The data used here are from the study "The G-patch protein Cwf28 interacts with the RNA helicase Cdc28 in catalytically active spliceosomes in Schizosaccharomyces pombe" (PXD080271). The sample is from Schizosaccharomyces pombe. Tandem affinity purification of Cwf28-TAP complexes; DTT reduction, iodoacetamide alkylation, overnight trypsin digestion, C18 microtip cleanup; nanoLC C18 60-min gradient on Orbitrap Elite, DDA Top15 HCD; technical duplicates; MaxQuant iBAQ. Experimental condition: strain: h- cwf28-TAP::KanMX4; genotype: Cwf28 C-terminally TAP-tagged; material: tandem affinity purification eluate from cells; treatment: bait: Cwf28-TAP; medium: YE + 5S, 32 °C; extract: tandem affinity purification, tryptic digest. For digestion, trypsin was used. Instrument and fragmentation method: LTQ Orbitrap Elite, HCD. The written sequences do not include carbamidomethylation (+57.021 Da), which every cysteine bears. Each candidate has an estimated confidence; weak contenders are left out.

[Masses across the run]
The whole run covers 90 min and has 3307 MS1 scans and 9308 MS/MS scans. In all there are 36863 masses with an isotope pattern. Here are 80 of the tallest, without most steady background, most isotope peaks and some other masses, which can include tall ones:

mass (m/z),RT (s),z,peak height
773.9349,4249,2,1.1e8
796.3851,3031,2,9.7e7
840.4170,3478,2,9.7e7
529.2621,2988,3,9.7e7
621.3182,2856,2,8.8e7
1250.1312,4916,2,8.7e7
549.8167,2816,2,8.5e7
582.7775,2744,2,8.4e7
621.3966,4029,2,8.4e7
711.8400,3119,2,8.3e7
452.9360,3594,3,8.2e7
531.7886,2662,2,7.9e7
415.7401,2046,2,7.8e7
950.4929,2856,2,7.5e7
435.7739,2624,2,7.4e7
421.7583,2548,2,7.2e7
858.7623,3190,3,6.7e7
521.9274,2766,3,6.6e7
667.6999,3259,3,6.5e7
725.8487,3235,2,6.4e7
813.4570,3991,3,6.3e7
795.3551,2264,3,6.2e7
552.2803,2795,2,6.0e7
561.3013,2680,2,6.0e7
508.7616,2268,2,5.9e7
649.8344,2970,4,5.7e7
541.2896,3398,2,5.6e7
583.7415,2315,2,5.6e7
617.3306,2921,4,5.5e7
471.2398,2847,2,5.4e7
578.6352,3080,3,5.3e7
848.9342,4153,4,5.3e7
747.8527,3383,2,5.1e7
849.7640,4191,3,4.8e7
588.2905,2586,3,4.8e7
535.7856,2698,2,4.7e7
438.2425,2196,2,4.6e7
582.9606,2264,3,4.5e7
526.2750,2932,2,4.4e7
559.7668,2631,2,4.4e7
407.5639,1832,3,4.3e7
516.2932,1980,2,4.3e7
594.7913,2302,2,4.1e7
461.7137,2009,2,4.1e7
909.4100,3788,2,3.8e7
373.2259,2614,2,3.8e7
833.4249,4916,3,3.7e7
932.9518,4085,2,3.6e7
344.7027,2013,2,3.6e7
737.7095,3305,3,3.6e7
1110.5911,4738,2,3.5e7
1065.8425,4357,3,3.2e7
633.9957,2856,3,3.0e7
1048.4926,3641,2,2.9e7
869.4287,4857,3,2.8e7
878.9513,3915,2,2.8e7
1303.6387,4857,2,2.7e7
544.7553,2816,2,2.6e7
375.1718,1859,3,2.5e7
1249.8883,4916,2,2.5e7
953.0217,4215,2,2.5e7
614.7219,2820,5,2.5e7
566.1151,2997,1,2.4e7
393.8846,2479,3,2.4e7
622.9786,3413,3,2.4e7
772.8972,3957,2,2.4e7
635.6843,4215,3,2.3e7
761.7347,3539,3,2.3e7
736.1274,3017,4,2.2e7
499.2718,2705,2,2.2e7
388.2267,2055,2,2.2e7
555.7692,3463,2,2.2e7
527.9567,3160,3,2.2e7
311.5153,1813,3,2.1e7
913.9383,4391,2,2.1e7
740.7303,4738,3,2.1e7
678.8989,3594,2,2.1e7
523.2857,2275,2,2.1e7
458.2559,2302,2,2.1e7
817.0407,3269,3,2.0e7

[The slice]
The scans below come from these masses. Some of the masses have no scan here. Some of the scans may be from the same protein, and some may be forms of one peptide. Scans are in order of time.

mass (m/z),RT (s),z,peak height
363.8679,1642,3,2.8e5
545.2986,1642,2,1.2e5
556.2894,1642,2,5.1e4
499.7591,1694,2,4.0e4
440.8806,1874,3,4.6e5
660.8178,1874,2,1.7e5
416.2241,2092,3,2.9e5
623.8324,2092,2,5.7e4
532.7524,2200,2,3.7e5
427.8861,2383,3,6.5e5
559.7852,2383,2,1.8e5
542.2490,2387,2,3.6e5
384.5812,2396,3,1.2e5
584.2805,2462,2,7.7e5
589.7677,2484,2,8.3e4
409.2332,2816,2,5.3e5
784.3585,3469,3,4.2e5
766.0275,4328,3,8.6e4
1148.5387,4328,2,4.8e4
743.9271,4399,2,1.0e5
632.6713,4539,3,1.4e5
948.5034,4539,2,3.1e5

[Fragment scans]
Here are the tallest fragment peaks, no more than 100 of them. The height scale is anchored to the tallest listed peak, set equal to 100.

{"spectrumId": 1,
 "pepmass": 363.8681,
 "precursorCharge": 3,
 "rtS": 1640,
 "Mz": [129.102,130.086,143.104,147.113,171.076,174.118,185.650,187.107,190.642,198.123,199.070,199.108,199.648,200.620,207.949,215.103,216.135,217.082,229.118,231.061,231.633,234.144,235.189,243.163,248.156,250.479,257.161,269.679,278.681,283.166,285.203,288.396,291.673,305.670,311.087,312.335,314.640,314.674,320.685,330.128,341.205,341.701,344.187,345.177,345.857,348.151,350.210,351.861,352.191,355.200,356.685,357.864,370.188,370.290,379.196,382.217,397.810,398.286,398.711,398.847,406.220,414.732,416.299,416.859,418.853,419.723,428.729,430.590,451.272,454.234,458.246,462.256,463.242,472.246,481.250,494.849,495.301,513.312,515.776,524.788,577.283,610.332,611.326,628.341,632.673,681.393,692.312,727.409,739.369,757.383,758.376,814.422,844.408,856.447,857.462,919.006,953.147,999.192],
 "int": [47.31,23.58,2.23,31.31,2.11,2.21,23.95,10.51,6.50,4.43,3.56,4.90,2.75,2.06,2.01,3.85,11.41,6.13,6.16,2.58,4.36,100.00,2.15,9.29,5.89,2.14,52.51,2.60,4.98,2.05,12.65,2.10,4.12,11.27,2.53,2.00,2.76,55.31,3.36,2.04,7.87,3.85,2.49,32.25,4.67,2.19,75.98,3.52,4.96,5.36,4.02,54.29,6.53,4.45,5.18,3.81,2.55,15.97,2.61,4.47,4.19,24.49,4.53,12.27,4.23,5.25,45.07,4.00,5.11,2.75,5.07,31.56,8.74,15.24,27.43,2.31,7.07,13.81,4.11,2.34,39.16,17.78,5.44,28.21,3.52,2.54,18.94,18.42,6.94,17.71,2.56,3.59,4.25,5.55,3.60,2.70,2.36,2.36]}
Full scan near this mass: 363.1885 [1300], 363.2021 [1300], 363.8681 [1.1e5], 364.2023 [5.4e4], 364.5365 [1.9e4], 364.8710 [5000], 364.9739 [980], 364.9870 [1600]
Fragment matches: 147.113 [y1], 234.144 [y2], 462.256 [y4], 231.633 [y4++], 577.283 [y5], 692.312 [y6], 285.203 [b2], 143.104 [b2++], 398.286 [b3], 199.648 [b3++], 513.312 [b4], 257.161 [b4++], 628.341 [b5], 314.674 [b5++], 727.409 [b6], 856.447 [b7], 428.729 [b7++], 472.246 [b8++], 129.102 [y1-H2O], 130.086 [y1-NH3], 216.135 [y2-H2O], 345.177 [y3-H2O], 458.246 [y8-H2O++], 190.642 [b3-H2O++], 495.301 [b4-H2O], 248.156 [b4-H2O++], 610.332 [b5-H2O], 305.670 [b5-H2O++], 355.200 [b6-H2O++], 419.723 [b7-H2O++], 463.242 [b8-H2O++], 370.290 [a3], 357.864 [p-H2O+++], 187.107 [int(DV-CO)], 199.070 [int(ES-H2O)], 215.103 [int(DV)], 217.082 [int(ES)], 229.118 [int(LD)], 231.061 [int(DD)], 330.128 [int(DDV)]
Candidate: RKLDDVESK
Certainty: 99%
Source protein: Pre-mRNA-splicing factor cwf5 (cwf5, O59800)

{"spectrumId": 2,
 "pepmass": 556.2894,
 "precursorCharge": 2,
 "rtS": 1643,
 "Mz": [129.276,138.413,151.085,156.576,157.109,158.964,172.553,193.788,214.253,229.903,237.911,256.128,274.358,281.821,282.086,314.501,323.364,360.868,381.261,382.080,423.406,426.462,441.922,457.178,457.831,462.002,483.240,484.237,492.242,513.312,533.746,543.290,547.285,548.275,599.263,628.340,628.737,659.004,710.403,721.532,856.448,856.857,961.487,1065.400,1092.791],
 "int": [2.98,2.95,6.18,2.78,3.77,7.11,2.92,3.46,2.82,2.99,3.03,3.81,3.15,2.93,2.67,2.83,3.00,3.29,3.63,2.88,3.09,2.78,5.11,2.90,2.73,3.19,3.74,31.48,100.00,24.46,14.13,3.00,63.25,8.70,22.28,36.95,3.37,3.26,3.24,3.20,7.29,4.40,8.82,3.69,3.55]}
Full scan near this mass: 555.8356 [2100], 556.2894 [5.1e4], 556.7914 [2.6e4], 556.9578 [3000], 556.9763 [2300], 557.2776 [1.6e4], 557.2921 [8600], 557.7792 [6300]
Fragment matches: none made
Candidate: no reliable match

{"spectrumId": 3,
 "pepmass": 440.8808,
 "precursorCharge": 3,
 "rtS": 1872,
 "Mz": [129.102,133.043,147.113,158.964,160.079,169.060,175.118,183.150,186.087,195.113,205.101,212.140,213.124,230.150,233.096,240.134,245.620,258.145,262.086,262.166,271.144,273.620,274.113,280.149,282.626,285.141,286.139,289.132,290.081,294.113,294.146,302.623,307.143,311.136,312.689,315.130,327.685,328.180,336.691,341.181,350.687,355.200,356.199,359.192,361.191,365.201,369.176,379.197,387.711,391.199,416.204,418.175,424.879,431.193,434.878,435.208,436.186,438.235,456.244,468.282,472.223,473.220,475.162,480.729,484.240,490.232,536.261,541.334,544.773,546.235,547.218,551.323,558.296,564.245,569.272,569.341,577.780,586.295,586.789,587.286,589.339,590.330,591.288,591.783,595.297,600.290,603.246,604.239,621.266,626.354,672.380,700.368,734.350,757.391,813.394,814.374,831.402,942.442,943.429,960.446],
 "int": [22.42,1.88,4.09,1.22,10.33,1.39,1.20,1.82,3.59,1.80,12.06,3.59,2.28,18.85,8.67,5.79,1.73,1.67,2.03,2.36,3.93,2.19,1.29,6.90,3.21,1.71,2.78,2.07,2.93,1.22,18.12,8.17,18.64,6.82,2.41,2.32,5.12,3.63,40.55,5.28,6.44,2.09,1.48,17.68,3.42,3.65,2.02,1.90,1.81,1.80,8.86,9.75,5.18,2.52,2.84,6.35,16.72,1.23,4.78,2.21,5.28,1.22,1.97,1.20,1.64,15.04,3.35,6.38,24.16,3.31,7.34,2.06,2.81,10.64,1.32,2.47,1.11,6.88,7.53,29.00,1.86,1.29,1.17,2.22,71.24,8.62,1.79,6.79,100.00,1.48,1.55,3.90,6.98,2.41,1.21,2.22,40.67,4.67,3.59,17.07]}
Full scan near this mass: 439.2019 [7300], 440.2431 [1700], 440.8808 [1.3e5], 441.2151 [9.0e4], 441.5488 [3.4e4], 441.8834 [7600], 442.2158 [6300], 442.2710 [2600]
Fragment matches: 147.113 [y1], 307.143 [y2], 436.186 [y3], 564.245 [y4], 282.626 [y4++], 621.266 [y5], 311.136 [y5++], 734.350 [y6], 831.402 [y7], 416.204 [y7++], 960.446 [y8], 480.729 [y8++], 544.773 [y9++], 595.297 [y10++], 233.096 [b2], 361.191 [b3], 490.232 [b4], 245.620 [b4++], 587.286 [b5], 294.146 [b5++], 700.368 [b6], 350.687 [b6++], 757.391 [b7], 379.197 [b7++], 129.102 [y1-H2O], 289.132 [y2-H2O], 418.175 [y3-H2O], 546.235 [y4-H2O], 547.218 [y4-NH3], 273.620 [y4-H2O++], 274.113 [y4-NH3++], 604.239 [y5-NH3], 302.623 [y5-NH3++], 813.394 [y7-H2O], 814.374 [y7-NH3], 942.442 [y8-H2O], 536.261 [y9-NH3++], 586.295 [y10-H2O++], 586.789 [y10-NH3++], 472.223 [b4-H2O], 569.272 [b5-H2O], 285.141 [b5-H2O++], 205.101 [a2], 434.878 [p-H2O+++], 435.208 [p-NH3+++], 186.087 [int(GQ)], 212.140 [int(TK-H2O)], 230.150 [int(TK)], 240.134 [int(KE-H2O)], 258.145 [int(KE)], 262.086 [int(EC-CO)], 290.081 [int(EC)], 315.130 [int(GQE)], 341.181 [int(TKE-H2O)], 355.200 [int(KEP)], 359.192 [int(TKE)], 456.244 [int(TKEP)], 468.282 [int(KEPL)], 475.162 [int(GQEC)], 133.043 [Imm-C(cam)]
Candidate: MTKEPLGQECK
Certainty: 99%
Source protein: Pre-mRNA-splicing factor cwf5 (cwf5, O59800)

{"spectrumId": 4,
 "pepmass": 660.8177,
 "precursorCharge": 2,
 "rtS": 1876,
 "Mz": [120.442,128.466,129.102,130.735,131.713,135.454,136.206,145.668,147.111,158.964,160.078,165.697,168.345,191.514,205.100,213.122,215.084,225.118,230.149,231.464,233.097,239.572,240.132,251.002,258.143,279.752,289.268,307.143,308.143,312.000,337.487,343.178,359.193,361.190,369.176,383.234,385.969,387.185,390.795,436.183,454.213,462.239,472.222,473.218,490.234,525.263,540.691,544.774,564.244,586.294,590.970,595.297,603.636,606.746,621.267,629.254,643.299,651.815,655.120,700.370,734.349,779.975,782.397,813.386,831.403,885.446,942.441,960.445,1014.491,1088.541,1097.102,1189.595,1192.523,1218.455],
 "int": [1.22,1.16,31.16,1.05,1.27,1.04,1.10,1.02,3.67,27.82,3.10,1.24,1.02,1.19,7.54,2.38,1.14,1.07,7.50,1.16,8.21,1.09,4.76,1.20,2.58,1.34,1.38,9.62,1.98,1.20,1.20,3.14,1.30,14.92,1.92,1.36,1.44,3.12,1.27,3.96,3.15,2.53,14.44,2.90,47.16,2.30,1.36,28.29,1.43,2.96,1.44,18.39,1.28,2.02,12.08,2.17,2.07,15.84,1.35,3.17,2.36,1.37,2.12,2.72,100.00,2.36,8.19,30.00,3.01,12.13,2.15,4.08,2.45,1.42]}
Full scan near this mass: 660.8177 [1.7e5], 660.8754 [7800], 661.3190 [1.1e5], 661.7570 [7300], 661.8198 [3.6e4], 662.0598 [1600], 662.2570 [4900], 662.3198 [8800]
Same neutral mass as scan 3, in a different charge state and at about the same time. Shared peaks include scan 3's y3, y4, y5, y6, y7, y8, y9++ and y10++.
Fragment matches: 147.111 [y1], 307.143 [y2], 436.183 [y3], 564.244 [y4], 621.267 [y5], 734.349 [y6], 831.403 [y7], 960.445 [y8], 1088.541 [y9], 544.774 [y9++], 1189.595 [y10], 595.297 [y10++], 233.097 [b2], 361.190 [b3], 490.234 [b4], 700.370 [b6], 885.446 [b8], 1014.491 [b9], 129.102 [y1-H2O], 813.386 [y7-H2O], 942.441 [y8-H2O], 586.294 [y10-H2O++], 215.084 [b2-H2O], 343.178 [b3-H2O], 472.222 [b4-H2O], 205.100 [a2], 462.239 [a4], 651.815 [p-H2O++], 230.149 [int(TK)], 240.132 [int(KE-H2O)], 258.143 [int(KE)], 359.193 [int(TKE)], 525.263 [int(PLGQE)]
Candidate: MTKEPLGQECK
Certainty: 99%
Source protein: Pre-mRNA-splicing factor cwf5 (cwf5, O59800)

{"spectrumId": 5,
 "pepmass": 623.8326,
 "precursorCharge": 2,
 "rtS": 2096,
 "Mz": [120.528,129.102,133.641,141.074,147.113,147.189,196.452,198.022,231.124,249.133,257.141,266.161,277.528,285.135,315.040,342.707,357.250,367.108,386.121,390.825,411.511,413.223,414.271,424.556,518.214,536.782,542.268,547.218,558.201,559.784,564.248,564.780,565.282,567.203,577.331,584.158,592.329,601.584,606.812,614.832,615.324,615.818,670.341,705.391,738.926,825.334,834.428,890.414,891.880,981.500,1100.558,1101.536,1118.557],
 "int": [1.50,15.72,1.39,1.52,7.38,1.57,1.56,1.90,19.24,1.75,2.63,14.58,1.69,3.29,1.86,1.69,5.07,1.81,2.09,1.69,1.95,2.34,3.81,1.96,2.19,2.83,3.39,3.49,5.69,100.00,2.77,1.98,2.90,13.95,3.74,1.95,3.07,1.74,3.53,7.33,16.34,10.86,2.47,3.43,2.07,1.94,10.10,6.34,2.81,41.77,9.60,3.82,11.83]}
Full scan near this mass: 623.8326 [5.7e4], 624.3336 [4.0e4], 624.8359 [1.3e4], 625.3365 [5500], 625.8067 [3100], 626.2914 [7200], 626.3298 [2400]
Fragment matches: 147.113 [y1], 357.250 [y3], 414.271 [y4], 577.331 [y5], 705.391 [y6], 834.428 [y7], 981.500 [y8], 1118.557 [y9], 559.784 [y9++], 266.161 [b2], 413.223 [b3], 542.268 [b4], 890.414 [b7], 1100.558 [b9], 129.102 [y1-H2O], 1101.536 [y9-NH3], 249.133 [b2-NH3], 614.832 [p-H2O++], 615.324 [p-NH3++], 257.141 [int(HF-CO)], 285.135 [int(HF)]
Candidate: KHFEQYGPLK
Certainty: 99%
Source protein: Pre-mRNA-splicing factor cwf5 (cwf5, O59800)

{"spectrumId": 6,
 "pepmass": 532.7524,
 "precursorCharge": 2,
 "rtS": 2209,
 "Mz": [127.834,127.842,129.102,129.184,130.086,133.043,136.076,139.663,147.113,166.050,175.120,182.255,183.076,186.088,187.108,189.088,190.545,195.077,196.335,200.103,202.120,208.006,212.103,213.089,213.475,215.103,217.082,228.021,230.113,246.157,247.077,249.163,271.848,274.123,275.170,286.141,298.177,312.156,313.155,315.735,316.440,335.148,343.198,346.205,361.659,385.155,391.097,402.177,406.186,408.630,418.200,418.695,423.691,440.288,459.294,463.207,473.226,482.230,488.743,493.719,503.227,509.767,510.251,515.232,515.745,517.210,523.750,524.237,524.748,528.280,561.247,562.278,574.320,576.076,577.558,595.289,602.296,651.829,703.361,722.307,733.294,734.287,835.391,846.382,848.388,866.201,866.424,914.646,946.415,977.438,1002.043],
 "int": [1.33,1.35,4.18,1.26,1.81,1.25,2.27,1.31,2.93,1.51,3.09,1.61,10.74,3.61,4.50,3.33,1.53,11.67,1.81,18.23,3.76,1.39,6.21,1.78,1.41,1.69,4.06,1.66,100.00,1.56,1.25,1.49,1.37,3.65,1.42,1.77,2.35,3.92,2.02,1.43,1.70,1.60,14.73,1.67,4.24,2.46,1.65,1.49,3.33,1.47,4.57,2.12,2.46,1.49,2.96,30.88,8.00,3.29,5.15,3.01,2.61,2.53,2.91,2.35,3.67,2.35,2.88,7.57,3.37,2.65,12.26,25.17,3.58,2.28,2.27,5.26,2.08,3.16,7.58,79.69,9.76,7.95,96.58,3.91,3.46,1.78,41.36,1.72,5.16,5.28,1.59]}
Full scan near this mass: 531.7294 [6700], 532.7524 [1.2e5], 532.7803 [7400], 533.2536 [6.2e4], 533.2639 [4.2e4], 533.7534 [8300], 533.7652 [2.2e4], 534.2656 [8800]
Fragment matches: 175.120 [y1], 246.157 [y2], 406.186 [y3], 463.207 [y4], 562.278 [y5], 722.307 [y6], 361.659 [y6++], 835.391 [y7], 418.200 [y7++], 482.230 [y8++], 230.113 [b2], 343.198 [b3], 503.227 [b4], 602.296 [b5], 946.415 [y8-NH3], 212.103 [b2-H2O], 213.089 [b2-NH3], 202.120 [a2], 523.750 [p-H2O++], 524.237 [p-NH3++], 274.123 [int(IC)], 133.043 [Imm-C(cam)]
Candidate: TQICVGCAR
Certainty: 99%
Source protein: Pre-mRNA-splicing factor cwf5 (cwf5, O59800)
Probable co-eluting peptide: AQYEDIAQK, charge 2, m/z 533.26; its peaks: 147.113 [y1], 200.103 [b2], 275.170 [y2], 459.294 [y4], 574.320 [y5], 703.361 [y6], 866.424 [y7]

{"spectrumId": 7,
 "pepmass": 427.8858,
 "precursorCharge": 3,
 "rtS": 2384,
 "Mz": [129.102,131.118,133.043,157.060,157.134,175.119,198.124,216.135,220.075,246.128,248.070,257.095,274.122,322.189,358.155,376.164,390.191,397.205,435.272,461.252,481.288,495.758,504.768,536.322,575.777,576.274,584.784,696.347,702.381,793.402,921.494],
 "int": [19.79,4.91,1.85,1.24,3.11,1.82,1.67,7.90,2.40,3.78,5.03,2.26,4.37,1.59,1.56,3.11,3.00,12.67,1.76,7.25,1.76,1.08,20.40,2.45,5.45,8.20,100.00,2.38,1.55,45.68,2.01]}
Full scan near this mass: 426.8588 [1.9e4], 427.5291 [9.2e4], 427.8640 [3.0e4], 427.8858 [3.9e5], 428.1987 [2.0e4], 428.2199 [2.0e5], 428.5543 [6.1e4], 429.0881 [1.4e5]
Fragment matches: 175.119 [y1], 322.189 [y2], 435.272 [y3], 536.322 [y4], 696.347 [y5], 793.402 [y6], 397.205 [y6++], 921.494 [y7], 461.252 [y7++], 504.768 [y8++], 584.784 [y9++], 390.191 [y9+++], 274.122 [b2], 495.758 [y8-H2O++], 575.777 [y9-H2O++], 576.274 [y9-NH3++], 246.128 [a2], 198.124 [int(SK-H2O)], 216.135 [int(SK)], 220.075 [int(CS-CO)], 248.070 [int(CS)], 358.155 [int(CSK-H2O)], 376.164 [int(CSK)], 133.043 [Imm-C(cam)]
Candidate: ICSKPCTIFR
Certainty: 99%
Source protein: Pre-mRNA-splicing factor cwf5 (cwf5, O59800)

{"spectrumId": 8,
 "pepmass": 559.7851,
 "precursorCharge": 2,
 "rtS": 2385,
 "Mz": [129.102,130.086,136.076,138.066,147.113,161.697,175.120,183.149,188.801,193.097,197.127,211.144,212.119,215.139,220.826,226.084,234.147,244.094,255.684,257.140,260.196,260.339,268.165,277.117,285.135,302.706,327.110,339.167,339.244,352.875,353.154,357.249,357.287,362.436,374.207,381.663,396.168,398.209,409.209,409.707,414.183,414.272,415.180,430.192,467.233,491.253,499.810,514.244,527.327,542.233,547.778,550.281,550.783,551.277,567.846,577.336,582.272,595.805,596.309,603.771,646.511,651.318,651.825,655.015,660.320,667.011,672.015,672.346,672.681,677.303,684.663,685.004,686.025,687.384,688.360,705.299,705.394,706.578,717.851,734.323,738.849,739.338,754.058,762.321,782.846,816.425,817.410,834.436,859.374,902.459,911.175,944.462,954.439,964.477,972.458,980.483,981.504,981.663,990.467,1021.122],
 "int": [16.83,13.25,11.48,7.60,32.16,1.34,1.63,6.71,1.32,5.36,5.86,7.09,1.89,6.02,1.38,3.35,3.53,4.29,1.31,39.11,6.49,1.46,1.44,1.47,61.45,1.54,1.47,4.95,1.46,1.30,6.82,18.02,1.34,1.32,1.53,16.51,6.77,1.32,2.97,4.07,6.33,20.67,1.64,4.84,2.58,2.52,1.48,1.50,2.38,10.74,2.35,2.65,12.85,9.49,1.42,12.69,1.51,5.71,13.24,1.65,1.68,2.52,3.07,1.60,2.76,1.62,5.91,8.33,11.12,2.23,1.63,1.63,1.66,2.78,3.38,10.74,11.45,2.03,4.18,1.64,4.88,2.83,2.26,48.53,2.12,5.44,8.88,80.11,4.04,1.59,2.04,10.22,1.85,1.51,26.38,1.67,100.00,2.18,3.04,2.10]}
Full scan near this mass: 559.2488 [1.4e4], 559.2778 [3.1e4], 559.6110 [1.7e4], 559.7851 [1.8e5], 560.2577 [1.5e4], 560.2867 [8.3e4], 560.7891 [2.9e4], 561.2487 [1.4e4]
Against scan 5, the neutral mass is about 128.09 Da lighter. Recurring here: scan 5's y1, y3, y4, y5, y6, y7 and y8. Shifted by that mass: that scan's b3 to 285.135 (b2 here), b7 to 762.321 (b6 here), b9 to 972.458 (b8 here).
Fragment matches: 147.113 [y1], 260.196 [y2], 357.249 [y3], 414.272 [y4], 577.336 [y5], 705.394 [y6], 834.436 [y7], 981.504 [y8], 491.253 [y8++], 285.135 [b2], 542.233 [b4], 705.299 [b5], 353.154 [b5++], 762.321 [b6], 381.663 [b6++], 859.374 [b7], 430.192 [b7++], 972.458 [b8], 129.102 [y1-H2O], 130.086 [y1-NH3], 688.360 [y6-NH3], 816.425 [y7-H2O], 817.410 [y7-NH3], 409.209 [y7-NH3++], 964.477 [y8-NH3], 396.168 [b3-H2O], 954.439 [b8-H2O], 257.140 [a2], 514.244 [a4], 677.303 [a5], 734.323 [a6], 944.462 [a8], 550.783 [p-H2O++], 551.277 [p-NH3++], 183.149 [int(PL-CO)], 211.144 [int(PL)], 268.165 [int(GPL)], 277.117 [int(FE)], 136.076 [Imm-Y]
Candidate: HFEQYGPLK
Certainty: 99%
Source protein: Pre-mRNA-splicing factor cwf5 (cwf5, O59800)

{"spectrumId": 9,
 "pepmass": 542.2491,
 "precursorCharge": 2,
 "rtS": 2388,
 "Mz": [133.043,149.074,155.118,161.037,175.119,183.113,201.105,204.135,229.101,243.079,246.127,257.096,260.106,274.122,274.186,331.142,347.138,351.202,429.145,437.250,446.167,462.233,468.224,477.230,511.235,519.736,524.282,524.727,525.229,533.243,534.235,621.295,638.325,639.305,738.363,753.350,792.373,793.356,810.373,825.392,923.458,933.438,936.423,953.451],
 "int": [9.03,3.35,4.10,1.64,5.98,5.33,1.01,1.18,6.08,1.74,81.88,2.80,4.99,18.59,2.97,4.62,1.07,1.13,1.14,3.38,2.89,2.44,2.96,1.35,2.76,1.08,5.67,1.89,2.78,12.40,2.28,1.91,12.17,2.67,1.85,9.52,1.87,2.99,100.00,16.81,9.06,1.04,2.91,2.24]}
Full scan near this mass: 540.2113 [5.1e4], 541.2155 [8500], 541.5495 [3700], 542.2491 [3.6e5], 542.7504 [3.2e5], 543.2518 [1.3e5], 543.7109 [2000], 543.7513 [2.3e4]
Fragment matches: 175.119 [y1], 274.186 [y2], 437.250 [y3], 524.282 [y4], 638.325 [y5], 753.350 [y6], 810.373 [y7], 923.458 [y8], 462.233 [y8++], 274.122 [b2], 331.142 [b3], 446.167 [b4], 621.295 [y5-NH3], 133.043 [a1], 246.127 [a2], 533.243 [p-H2O++]
Candidate: CLGDNSYVR
Certainty: 99%
Source protein: Pre-mRNA-splicing factor cwf5 (cwf5, O59800)

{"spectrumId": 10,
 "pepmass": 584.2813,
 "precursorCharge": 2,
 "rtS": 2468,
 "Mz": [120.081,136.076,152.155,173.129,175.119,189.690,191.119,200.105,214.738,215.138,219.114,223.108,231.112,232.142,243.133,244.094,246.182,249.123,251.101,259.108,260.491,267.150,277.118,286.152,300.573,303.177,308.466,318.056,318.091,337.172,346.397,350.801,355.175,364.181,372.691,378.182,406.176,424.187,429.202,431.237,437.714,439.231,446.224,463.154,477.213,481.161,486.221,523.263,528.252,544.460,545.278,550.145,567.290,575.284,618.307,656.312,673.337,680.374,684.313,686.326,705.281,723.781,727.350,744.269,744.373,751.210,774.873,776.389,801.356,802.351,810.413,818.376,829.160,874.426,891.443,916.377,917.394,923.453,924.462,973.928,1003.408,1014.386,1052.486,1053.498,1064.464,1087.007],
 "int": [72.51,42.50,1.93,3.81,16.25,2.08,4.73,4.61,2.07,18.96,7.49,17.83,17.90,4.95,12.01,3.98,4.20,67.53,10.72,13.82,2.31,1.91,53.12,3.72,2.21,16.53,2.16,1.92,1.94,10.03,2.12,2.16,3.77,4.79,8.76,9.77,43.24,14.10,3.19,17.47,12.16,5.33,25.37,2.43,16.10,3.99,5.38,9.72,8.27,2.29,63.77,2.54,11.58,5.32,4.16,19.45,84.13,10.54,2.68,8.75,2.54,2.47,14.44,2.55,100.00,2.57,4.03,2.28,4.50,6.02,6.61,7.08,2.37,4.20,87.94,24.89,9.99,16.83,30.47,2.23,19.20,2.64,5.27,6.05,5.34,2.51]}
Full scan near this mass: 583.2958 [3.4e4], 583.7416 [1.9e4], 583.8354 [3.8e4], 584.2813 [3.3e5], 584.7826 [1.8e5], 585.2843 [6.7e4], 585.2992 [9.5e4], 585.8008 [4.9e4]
Fragment matches: 175.119 [y1], 303.177 [y2], 431.237 [y3], 545.278 [y4], 673.337 [y5], 337.172 [y5++], 744.373 [y6], 372.691 [y6++], 891.443 [y7], 446.224 [y7++], 277.118 [b2], 424.187 [b3], 286.152 [y2-NH3], 528.252 [y4-NH3], 656.312 [y5-NH3], 727.350 [y6-NH3], 364.181 [y6-NH3++], 437.714 [y7-NH3++], 259.108 [b2-H2O], 406.176 [b3-H2O], 477.213 [b4-H2O], 249.123 [a2], 191.119 [int(FA-CO)], 200.105 [int(AQ)], 219.114 [int(FA)], 120.081 [Imm-F]
Candidate: EFFAQNQQR
Certainty: 99%
Source protein: Pre-mRNA-splicing factor cwf5 (cwf5, O59800)

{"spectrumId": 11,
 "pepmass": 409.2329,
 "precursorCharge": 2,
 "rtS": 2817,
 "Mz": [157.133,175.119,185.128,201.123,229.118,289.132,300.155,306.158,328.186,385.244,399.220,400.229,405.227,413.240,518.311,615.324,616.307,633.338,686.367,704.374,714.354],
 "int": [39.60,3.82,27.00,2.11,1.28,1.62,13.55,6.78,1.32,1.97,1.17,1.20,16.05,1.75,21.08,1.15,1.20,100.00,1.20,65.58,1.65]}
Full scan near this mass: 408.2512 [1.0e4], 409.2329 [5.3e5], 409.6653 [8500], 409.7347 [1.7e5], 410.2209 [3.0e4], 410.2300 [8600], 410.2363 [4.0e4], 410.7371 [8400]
Fragment matches: 175.119 [y1], 306.158 [y2], 405.227 [y3], 518.311 [y4], 633.338 [y5], 704.374 [y6], 185.128 [b2], 300.155 [b3], 413.240 [b4], 289.132 [y2-NH3], 615.324 [y5-H2O], 616.307 [y5-NH3], 686.367 [y6-H2O], 157.133 [a2], 385.244 [a4], 400.229 [p-H2O++], 201.123 [int(DL-CO)], 229.118 [int(DL)], 328.186 [int(DLV)], 399.220 [int(ADLV)]
Candidate: LADLVMR
Certainty: 99%
Source protein: Pre-mRNA-splicing factor cwf5 (cwf5, O59800)

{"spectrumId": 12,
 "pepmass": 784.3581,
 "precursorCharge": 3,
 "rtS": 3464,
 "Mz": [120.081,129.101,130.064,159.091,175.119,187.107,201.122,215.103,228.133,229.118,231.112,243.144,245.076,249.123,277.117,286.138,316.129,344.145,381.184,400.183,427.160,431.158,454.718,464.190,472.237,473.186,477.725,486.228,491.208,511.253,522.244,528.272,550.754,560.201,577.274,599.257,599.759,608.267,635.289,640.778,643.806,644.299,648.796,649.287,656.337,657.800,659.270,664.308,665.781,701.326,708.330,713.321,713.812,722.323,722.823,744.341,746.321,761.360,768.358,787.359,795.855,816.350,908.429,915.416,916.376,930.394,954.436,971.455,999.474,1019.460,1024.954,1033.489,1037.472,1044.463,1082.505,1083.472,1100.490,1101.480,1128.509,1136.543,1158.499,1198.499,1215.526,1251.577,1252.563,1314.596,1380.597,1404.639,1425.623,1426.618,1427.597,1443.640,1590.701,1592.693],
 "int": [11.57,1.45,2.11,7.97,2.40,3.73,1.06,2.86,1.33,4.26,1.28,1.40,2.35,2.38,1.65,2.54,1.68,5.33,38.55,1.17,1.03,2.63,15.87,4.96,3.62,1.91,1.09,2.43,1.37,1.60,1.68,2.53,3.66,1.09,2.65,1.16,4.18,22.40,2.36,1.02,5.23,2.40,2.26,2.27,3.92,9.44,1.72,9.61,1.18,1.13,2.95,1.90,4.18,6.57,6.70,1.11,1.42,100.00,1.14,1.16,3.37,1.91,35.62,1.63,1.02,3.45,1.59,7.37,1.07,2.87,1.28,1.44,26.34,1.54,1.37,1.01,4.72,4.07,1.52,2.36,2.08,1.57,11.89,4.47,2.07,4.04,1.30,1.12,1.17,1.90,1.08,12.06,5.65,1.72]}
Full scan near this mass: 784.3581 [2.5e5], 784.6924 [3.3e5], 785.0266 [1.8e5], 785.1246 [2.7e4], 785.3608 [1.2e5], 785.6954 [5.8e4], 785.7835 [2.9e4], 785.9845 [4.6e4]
Fragment matches: 175.119 [y1], 464.190 [y3], 577.274 [y4], 664.308 [y5], 761.360 [y6], 381.184 [y6++], 908.429 [y7], 454.718 [y7++], 1037.472 [y8], 1136.543 [y9], 1251.577 [y10], 1380.597 [y11], 286.138 [b3], 400.183 [b4], 528.272 [b5], 656.337 [b6], 971.455 [b8], 486.228 [b8++], 1100.490 [b9], 550.754 [b9++], 1215.526 [b10], 608.267 [b10++], 1314.596 [b11], 657.800 [b11++], 1443.640 [b12], 722.323 [b12++], 1590.701 [b13], 795.855 [b13++], 744.341 [y6-NH3], 1019.460 [y8-H2O], 1024.954 [y16-NH3++], 511.253 [b5-NH3], 768.358 [b7-NH3], 954.436 [b8-NH3], 1083.472 [b9-NH3], 1198.499 [b10-NH3], 599.257 [b10-H2O++], 599.759 [b10-NH3++], 648.796 [b11-H2O++], 649.287 [b11-NH3++], 1425.623 [b12-H2O], 1426.618 [b12-NH3], 713.321 [b12-H2O++], 713.812 [b12-NH3++], 187.107 [int(DV-CO)], 201.122 [int(SI)], 215.103 [int(DV)], 228.133 [int(IN)], 229.118 [int(DI)], 243.144 [int(NK)], 245.076 [int(ED)], 249.123 [int(EF-CO)], 277.117 [int(EF)], 316.129 [int(EW)], 344.145 [int(EDV)], 431.158 [int(WED)], 473.186 [int(EDVE)], 560.201 [int(EWED)], 120.081 [Imm-F], 159.091 [Imm-W], 722.823 [b12++ isotope]
Candidate: GDINKQEWEDVEFPSICER
Certainty: 99%
Source protein: Pre-mRNA-splicing factor cwf5 (cwf5, O59800)

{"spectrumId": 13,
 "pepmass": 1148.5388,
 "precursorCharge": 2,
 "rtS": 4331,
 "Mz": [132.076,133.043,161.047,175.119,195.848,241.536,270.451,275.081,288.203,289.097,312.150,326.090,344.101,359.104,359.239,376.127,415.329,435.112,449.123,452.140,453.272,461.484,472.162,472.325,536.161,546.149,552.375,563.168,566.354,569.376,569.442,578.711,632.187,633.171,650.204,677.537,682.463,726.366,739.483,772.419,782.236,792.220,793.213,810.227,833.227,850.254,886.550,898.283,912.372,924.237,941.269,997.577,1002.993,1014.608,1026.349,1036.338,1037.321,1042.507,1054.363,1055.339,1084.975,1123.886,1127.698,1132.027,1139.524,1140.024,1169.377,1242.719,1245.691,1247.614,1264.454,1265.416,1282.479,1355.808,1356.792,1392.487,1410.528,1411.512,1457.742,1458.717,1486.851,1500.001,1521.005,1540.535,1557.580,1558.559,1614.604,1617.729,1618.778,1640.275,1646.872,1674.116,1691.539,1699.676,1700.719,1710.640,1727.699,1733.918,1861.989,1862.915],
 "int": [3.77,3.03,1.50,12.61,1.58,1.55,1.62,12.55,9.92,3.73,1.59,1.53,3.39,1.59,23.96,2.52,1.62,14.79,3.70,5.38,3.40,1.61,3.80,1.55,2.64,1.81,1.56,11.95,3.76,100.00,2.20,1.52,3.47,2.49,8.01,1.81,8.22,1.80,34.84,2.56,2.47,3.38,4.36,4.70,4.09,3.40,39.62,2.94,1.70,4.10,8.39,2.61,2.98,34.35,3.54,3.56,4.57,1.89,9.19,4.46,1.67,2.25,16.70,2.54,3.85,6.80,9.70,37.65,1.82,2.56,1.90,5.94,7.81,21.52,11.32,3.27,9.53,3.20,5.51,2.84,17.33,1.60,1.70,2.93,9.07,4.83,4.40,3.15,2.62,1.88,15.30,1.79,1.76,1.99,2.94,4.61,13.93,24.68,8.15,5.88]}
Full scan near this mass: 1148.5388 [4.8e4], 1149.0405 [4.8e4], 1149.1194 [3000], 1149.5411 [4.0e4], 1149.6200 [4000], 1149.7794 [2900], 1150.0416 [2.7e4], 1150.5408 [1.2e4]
Fragment matches: 175.119 [y1], 288.203 [y2], 359.239 [y3], 472.325 [y4], 569.376 [y5], 682.463 [y6], 739.483 [y7], 886.550 [y8], 1014.608 [y9], 1127.698 [y10], 1242.719 [y11], 1355.808 [y12], 1486.851 [y13], 1646.872 [y14], 1733.918 [y15], 1861.989 [y16], 275.081 [b2], 435.112 [b3], 563.168 [b4], 650.204 [b5], 810.227 [b6], 941.269 [b7], 1054.363 [b8], 1169.377 [b9], 1282.479 [b10], 1410.528 [b11], 1557.580 [b12], 1614.604 [b13], 1727.699 [b14], 997.577 [y9-NH3], 1002.993 [y17-NH3++], 546.149 [b4-NH3], 632.187 [b5-H2O], 633.171 [b5-NH3], 792.220 [b6-H2O], 793.213 [b6-NH3], 924.237 [b7-NH3], 1036.338 [b8-H2O], 1037.321 [b8-NH3], 1264.454 [b10-H2O], 782.236 [a6], 1139.524 [p-H2O++], 1140.024 [p-NH3++], 289.097 [int(CQ)], 376.127 [int(CQS)], 449.123 [int(CCQ)], 536.161 [int(CCQS)], 133.043 [Imm-C(cam)]
Candidate: NCCQSCMLDLQFGLPIALR
Certainty: 99%
Source protein: Pre-mRNA-splicing factor cwf5 (cwf5, O59800)

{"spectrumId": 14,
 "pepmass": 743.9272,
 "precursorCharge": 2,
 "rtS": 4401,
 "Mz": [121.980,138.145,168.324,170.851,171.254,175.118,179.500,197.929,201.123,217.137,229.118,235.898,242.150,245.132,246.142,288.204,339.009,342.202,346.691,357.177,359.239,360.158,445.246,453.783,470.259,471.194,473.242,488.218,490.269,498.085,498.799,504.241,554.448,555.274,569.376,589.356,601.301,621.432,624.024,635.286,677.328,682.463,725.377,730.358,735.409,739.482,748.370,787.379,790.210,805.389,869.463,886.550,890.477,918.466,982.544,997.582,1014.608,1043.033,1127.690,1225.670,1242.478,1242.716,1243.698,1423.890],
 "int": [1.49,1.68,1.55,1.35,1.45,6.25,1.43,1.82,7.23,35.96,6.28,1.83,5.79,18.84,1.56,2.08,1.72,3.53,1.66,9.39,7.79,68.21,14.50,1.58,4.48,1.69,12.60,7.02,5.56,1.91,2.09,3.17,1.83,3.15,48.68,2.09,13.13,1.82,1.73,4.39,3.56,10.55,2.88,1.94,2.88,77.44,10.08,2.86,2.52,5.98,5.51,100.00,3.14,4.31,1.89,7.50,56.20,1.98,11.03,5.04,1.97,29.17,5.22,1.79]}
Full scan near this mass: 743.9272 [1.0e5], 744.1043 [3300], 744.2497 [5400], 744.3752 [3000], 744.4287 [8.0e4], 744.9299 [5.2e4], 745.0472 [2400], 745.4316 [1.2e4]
Compared with scan 13, this peptide measures about 809.22 Da lighter. Recurring here: that scan's y3, y5, y6, y7, y8, y9, y10 and y11. Moved by the same mass: that scan's b8 to 245.132 (b2 here), b9 to 360.158 (b3 here), b11 to 601.301 (b5 here), b12 to 748.370 (b6 here), b13 to 805.389 (b7 here).
Fragment matches: 175.118 [y1], 288.204 [y2], 359.239 [y3], 569.376 [y5], 682.463 [y6], 739.482 [y7], 886.550 [y8], 1014.608 [y9], 1127.690 [y10], 1242.716 [y11], 245.132 [b2], 360.158 [b3], 473.242 [b4], 601.301 [b5], 748.370 [b6], 805.389 [b7], 918.466 [b8], 997.582 [y9-NH3], 730.358 [b6-H2O], 787.379 [b7-H2O], 217.137 [a2], 445.246 [a4], 890.477 [a8], 735.409 [p-NH3++], 201.123 [int(LD-CO)], 229.118 [int(LD)], 242.150 [int(LQ)], 342.202 [int(LDL)], 357.177 [int(DLQ)], 470.259 [int(LDLQ)], 504.241 [int(DLQF)]
Candidate: MLDLQFGLPIALR
Certainty: 99%
Source protein: Pre-mRNA-splicing factor cwf5 (cwf5, O59800)

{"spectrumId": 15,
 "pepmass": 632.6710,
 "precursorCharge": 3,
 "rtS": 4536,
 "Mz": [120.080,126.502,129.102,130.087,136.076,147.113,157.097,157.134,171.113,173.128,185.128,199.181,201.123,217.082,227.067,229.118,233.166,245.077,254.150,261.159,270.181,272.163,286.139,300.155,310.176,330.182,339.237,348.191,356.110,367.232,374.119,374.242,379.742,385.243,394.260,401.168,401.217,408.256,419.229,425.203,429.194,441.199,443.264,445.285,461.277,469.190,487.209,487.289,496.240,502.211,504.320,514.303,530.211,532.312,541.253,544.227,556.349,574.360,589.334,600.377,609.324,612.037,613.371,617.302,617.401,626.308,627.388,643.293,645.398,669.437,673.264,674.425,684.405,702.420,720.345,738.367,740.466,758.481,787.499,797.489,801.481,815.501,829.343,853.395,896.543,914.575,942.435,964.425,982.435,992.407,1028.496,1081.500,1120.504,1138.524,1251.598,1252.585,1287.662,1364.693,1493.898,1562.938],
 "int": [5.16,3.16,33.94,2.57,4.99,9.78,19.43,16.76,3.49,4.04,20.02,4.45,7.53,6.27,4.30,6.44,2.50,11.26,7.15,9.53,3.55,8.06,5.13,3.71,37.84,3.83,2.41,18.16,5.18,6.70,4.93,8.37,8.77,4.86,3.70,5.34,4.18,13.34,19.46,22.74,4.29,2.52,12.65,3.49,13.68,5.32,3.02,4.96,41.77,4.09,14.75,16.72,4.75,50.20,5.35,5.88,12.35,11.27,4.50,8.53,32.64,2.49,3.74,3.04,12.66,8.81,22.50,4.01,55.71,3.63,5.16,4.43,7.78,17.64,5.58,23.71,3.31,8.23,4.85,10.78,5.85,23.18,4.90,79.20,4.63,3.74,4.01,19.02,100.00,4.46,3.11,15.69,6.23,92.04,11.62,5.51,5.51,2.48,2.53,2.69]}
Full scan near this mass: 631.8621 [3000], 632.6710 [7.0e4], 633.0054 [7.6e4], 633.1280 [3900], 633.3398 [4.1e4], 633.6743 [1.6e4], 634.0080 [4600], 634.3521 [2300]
Fragment matches: 147.113 [y1], 310.176 [y2], 425.203 [y3], 496.240 [y4], 609.324 [y5], 738.367 [y6], 853.395 [y7], 982.435 [y8], 1081.500 [y9], 541.253 [y9++], 1138.524 [y10], 1251.598 [y11], 626.308 [y11++], 1364.693 [y12], 185.128 [b2], 272.163 [b3], 385.243 [b4], 532.312 [b5], 645.398 [b6], 758.481 [b7], 815.501 [b8], 914.575 [b9], 129.102 [y1-H2O], 130.087 [y1-NH3], 964.425 [y8-H2O], 617.302 [y11-H2O++], 254.150 [b3-H2O], 367.232 [b4-H2O], 514.303 [b5-H2O], 627.388 [b6-H2O], 740.466 [b7-H2O], 797.489 [b8-H2O], 157.134 [a2], 504.320 [a5], 617.401 [a6], 157.097 [int(GV)], 171.113 [int(IG)], 173.128 [int(SL-CO)], 201.123 [int(SL)], 217.082 [int(ED-CO)], 227.067 [int(ED-H2O)], 229.118 [int(VE)], 233.166 [int(LF-CO)], 245.077 [int(ED)], 261.159 [int(LF)], 270.181 [int(IGV)], 286.139 [int(GVE)], 300.155 [int(LAD)], 330.182 [int(SLF-H2O)], 348.191 [int(SLF)], 356.110 [int(EDE-H2O)], 374.119 [int(EDE)], 374.242 [int(LFL)], 401.168 [int(GVED)], 419.229 [int(ASLF)], 461.277 [int(SLFL)], 120.080 [Imm-F], 136.076 [Imm-Y]
Candidate: IASLFLIGVEDELADYK
Certainty: 99%
Source protein: Pre-mRNA-splicing factor cwf5 (cwf5, O59800)

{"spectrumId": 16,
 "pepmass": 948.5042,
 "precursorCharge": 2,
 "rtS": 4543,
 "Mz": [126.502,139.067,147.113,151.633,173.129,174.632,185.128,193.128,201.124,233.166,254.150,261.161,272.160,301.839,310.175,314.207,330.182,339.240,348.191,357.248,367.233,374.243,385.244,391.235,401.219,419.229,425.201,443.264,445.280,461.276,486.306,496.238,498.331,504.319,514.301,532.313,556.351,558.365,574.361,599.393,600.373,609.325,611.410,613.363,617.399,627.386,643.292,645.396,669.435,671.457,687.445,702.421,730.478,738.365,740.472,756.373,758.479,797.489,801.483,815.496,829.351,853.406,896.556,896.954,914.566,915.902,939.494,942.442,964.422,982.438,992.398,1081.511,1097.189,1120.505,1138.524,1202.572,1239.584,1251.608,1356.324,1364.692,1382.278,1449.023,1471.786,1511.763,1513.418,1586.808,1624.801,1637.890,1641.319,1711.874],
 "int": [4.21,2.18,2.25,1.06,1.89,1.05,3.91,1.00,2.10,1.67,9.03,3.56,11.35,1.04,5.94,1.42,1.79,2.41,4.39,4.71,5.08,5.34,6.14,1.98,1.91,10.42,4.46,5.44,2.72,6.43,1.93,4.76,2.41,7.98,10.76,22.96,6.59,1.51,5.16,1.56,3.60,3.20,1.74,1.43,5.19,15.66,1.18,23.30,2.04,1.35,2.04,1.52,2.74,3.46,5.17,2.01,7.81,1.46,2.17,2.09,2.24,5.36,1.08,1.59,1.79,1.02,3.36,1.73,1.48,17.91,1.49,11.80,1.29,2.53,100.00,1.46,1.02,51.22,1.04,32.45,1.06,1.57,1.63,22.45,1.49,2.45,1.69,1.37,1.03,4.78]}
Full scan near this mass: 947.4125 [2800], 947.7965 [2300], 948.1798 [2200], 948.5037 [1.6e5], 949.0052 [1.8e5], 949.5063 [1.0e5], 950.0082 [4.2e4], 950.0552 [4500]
Same neutral mass as scan 15, in a different charge state and at about the same time. The peaks in common include that scan's y4, y5, y6, y8, y9, y10, y11 and y12.
Fragment matches: 147.113 [y1], 310.175 [y2], 425.201 [y3], 496.238 [y4], 609.325 [y5], 738.365 [y6], 982.438 [y8], 1081.511 [y9], 1138.524 [y10], 1251.608 [y11], 1364.692 [y12], 1511.763 [y13], 1711.874 [y15], 185.128 [b2], 272.160 [b3], 385.244 [b4], 532.313 [b5], 645.396 [b6], 758.479 [b7], 815.496 [b8], 914.566 [b9], 1471.786 [b14], 964.422 [y8-H2O], 1120.505 [y10-H2O], 254.150 [b3-H2O], 367.233 [b4-H2O], 514.301 [b5-H2O], 627.386 [b6-H2O], 740.472 [b7-H2O], 797.489 [b8-H2O], 896.556 [b9-H2O], 357.248 [a4], 504.319 [a5], 617.399 [a6], 939.494 [p-H2O++], 173.129 [int(SL-CO)], 201.124 [int(SL)], 233.166 [int(LF-CO)], 261.161 [int(LF)], 330.182 [int(SLF-H2O)], 348.191 [int(SLF)], 374.243 [int(LFL)], 419.229 [int(ASLF)], 461.276 [int(SLFL)]
Candidate: IASLFLIGVEDELADYK
Certainty: 99%
Source protein: Pre-mRNA-splicing factor cwf5 (cwf5, O59800)

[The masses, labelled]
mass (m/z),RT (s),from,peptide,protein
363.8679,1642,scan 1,RKLDDVESK,cwf5
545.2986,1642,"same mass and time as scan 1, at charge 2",RKLDDVESK,cwf5
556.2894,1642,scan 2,unknown,-
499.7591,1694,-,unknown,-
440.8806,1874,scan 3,MTKEPLGQECK,cwf5
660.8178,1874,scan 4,MTKEPLGQECK,cwf5
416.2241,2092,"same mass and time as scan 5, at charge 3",KHFEQYGPLK,cwf5
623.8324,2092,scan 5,KHFEQYGPLK,cwf5
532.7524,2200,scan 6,TQICVGCAR,cwf5
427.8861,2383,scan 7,ICSKPCTIFR,cwf5
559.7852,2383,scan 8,HFEQYGPLK,cwf5
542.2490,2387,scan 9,CLGDNSYVR,cwf5
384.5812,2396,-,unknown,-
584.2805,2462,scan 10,EFFAQNQQR,cwf5
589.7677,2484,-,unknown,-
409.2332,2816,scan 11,LADLVMR,cwf5
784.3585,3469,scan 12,GDINKQEWEDVEFPSICER,cwf5
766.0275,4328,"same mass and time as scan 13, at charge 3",NCCQSCMLDLQFGLPIALR,cwf5
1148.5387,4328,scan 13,NCCQSCMLDLQFGLPIALR,cwf5
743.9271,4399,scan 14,MLDLQFGLPIALR,cwf5
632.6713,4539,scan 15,IASLFLIGVEDELADYK,cwf5
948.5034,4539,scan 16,IASLFLIGVEDELADYK,cwf5

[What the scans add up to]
- Scans 1, 3, 4, 5, 6, 7, 8, 9, 10, 11, 12, 13, 14, 15 and 16: 13 peptides of Pre-mRNA-splicing factor cwf5 (cwf5, O59800). These scans cover residues 7-55, 67-75, 78-96, 114-122, 159-167, 211-227, 230-239 and 301-307 of its 354 residues.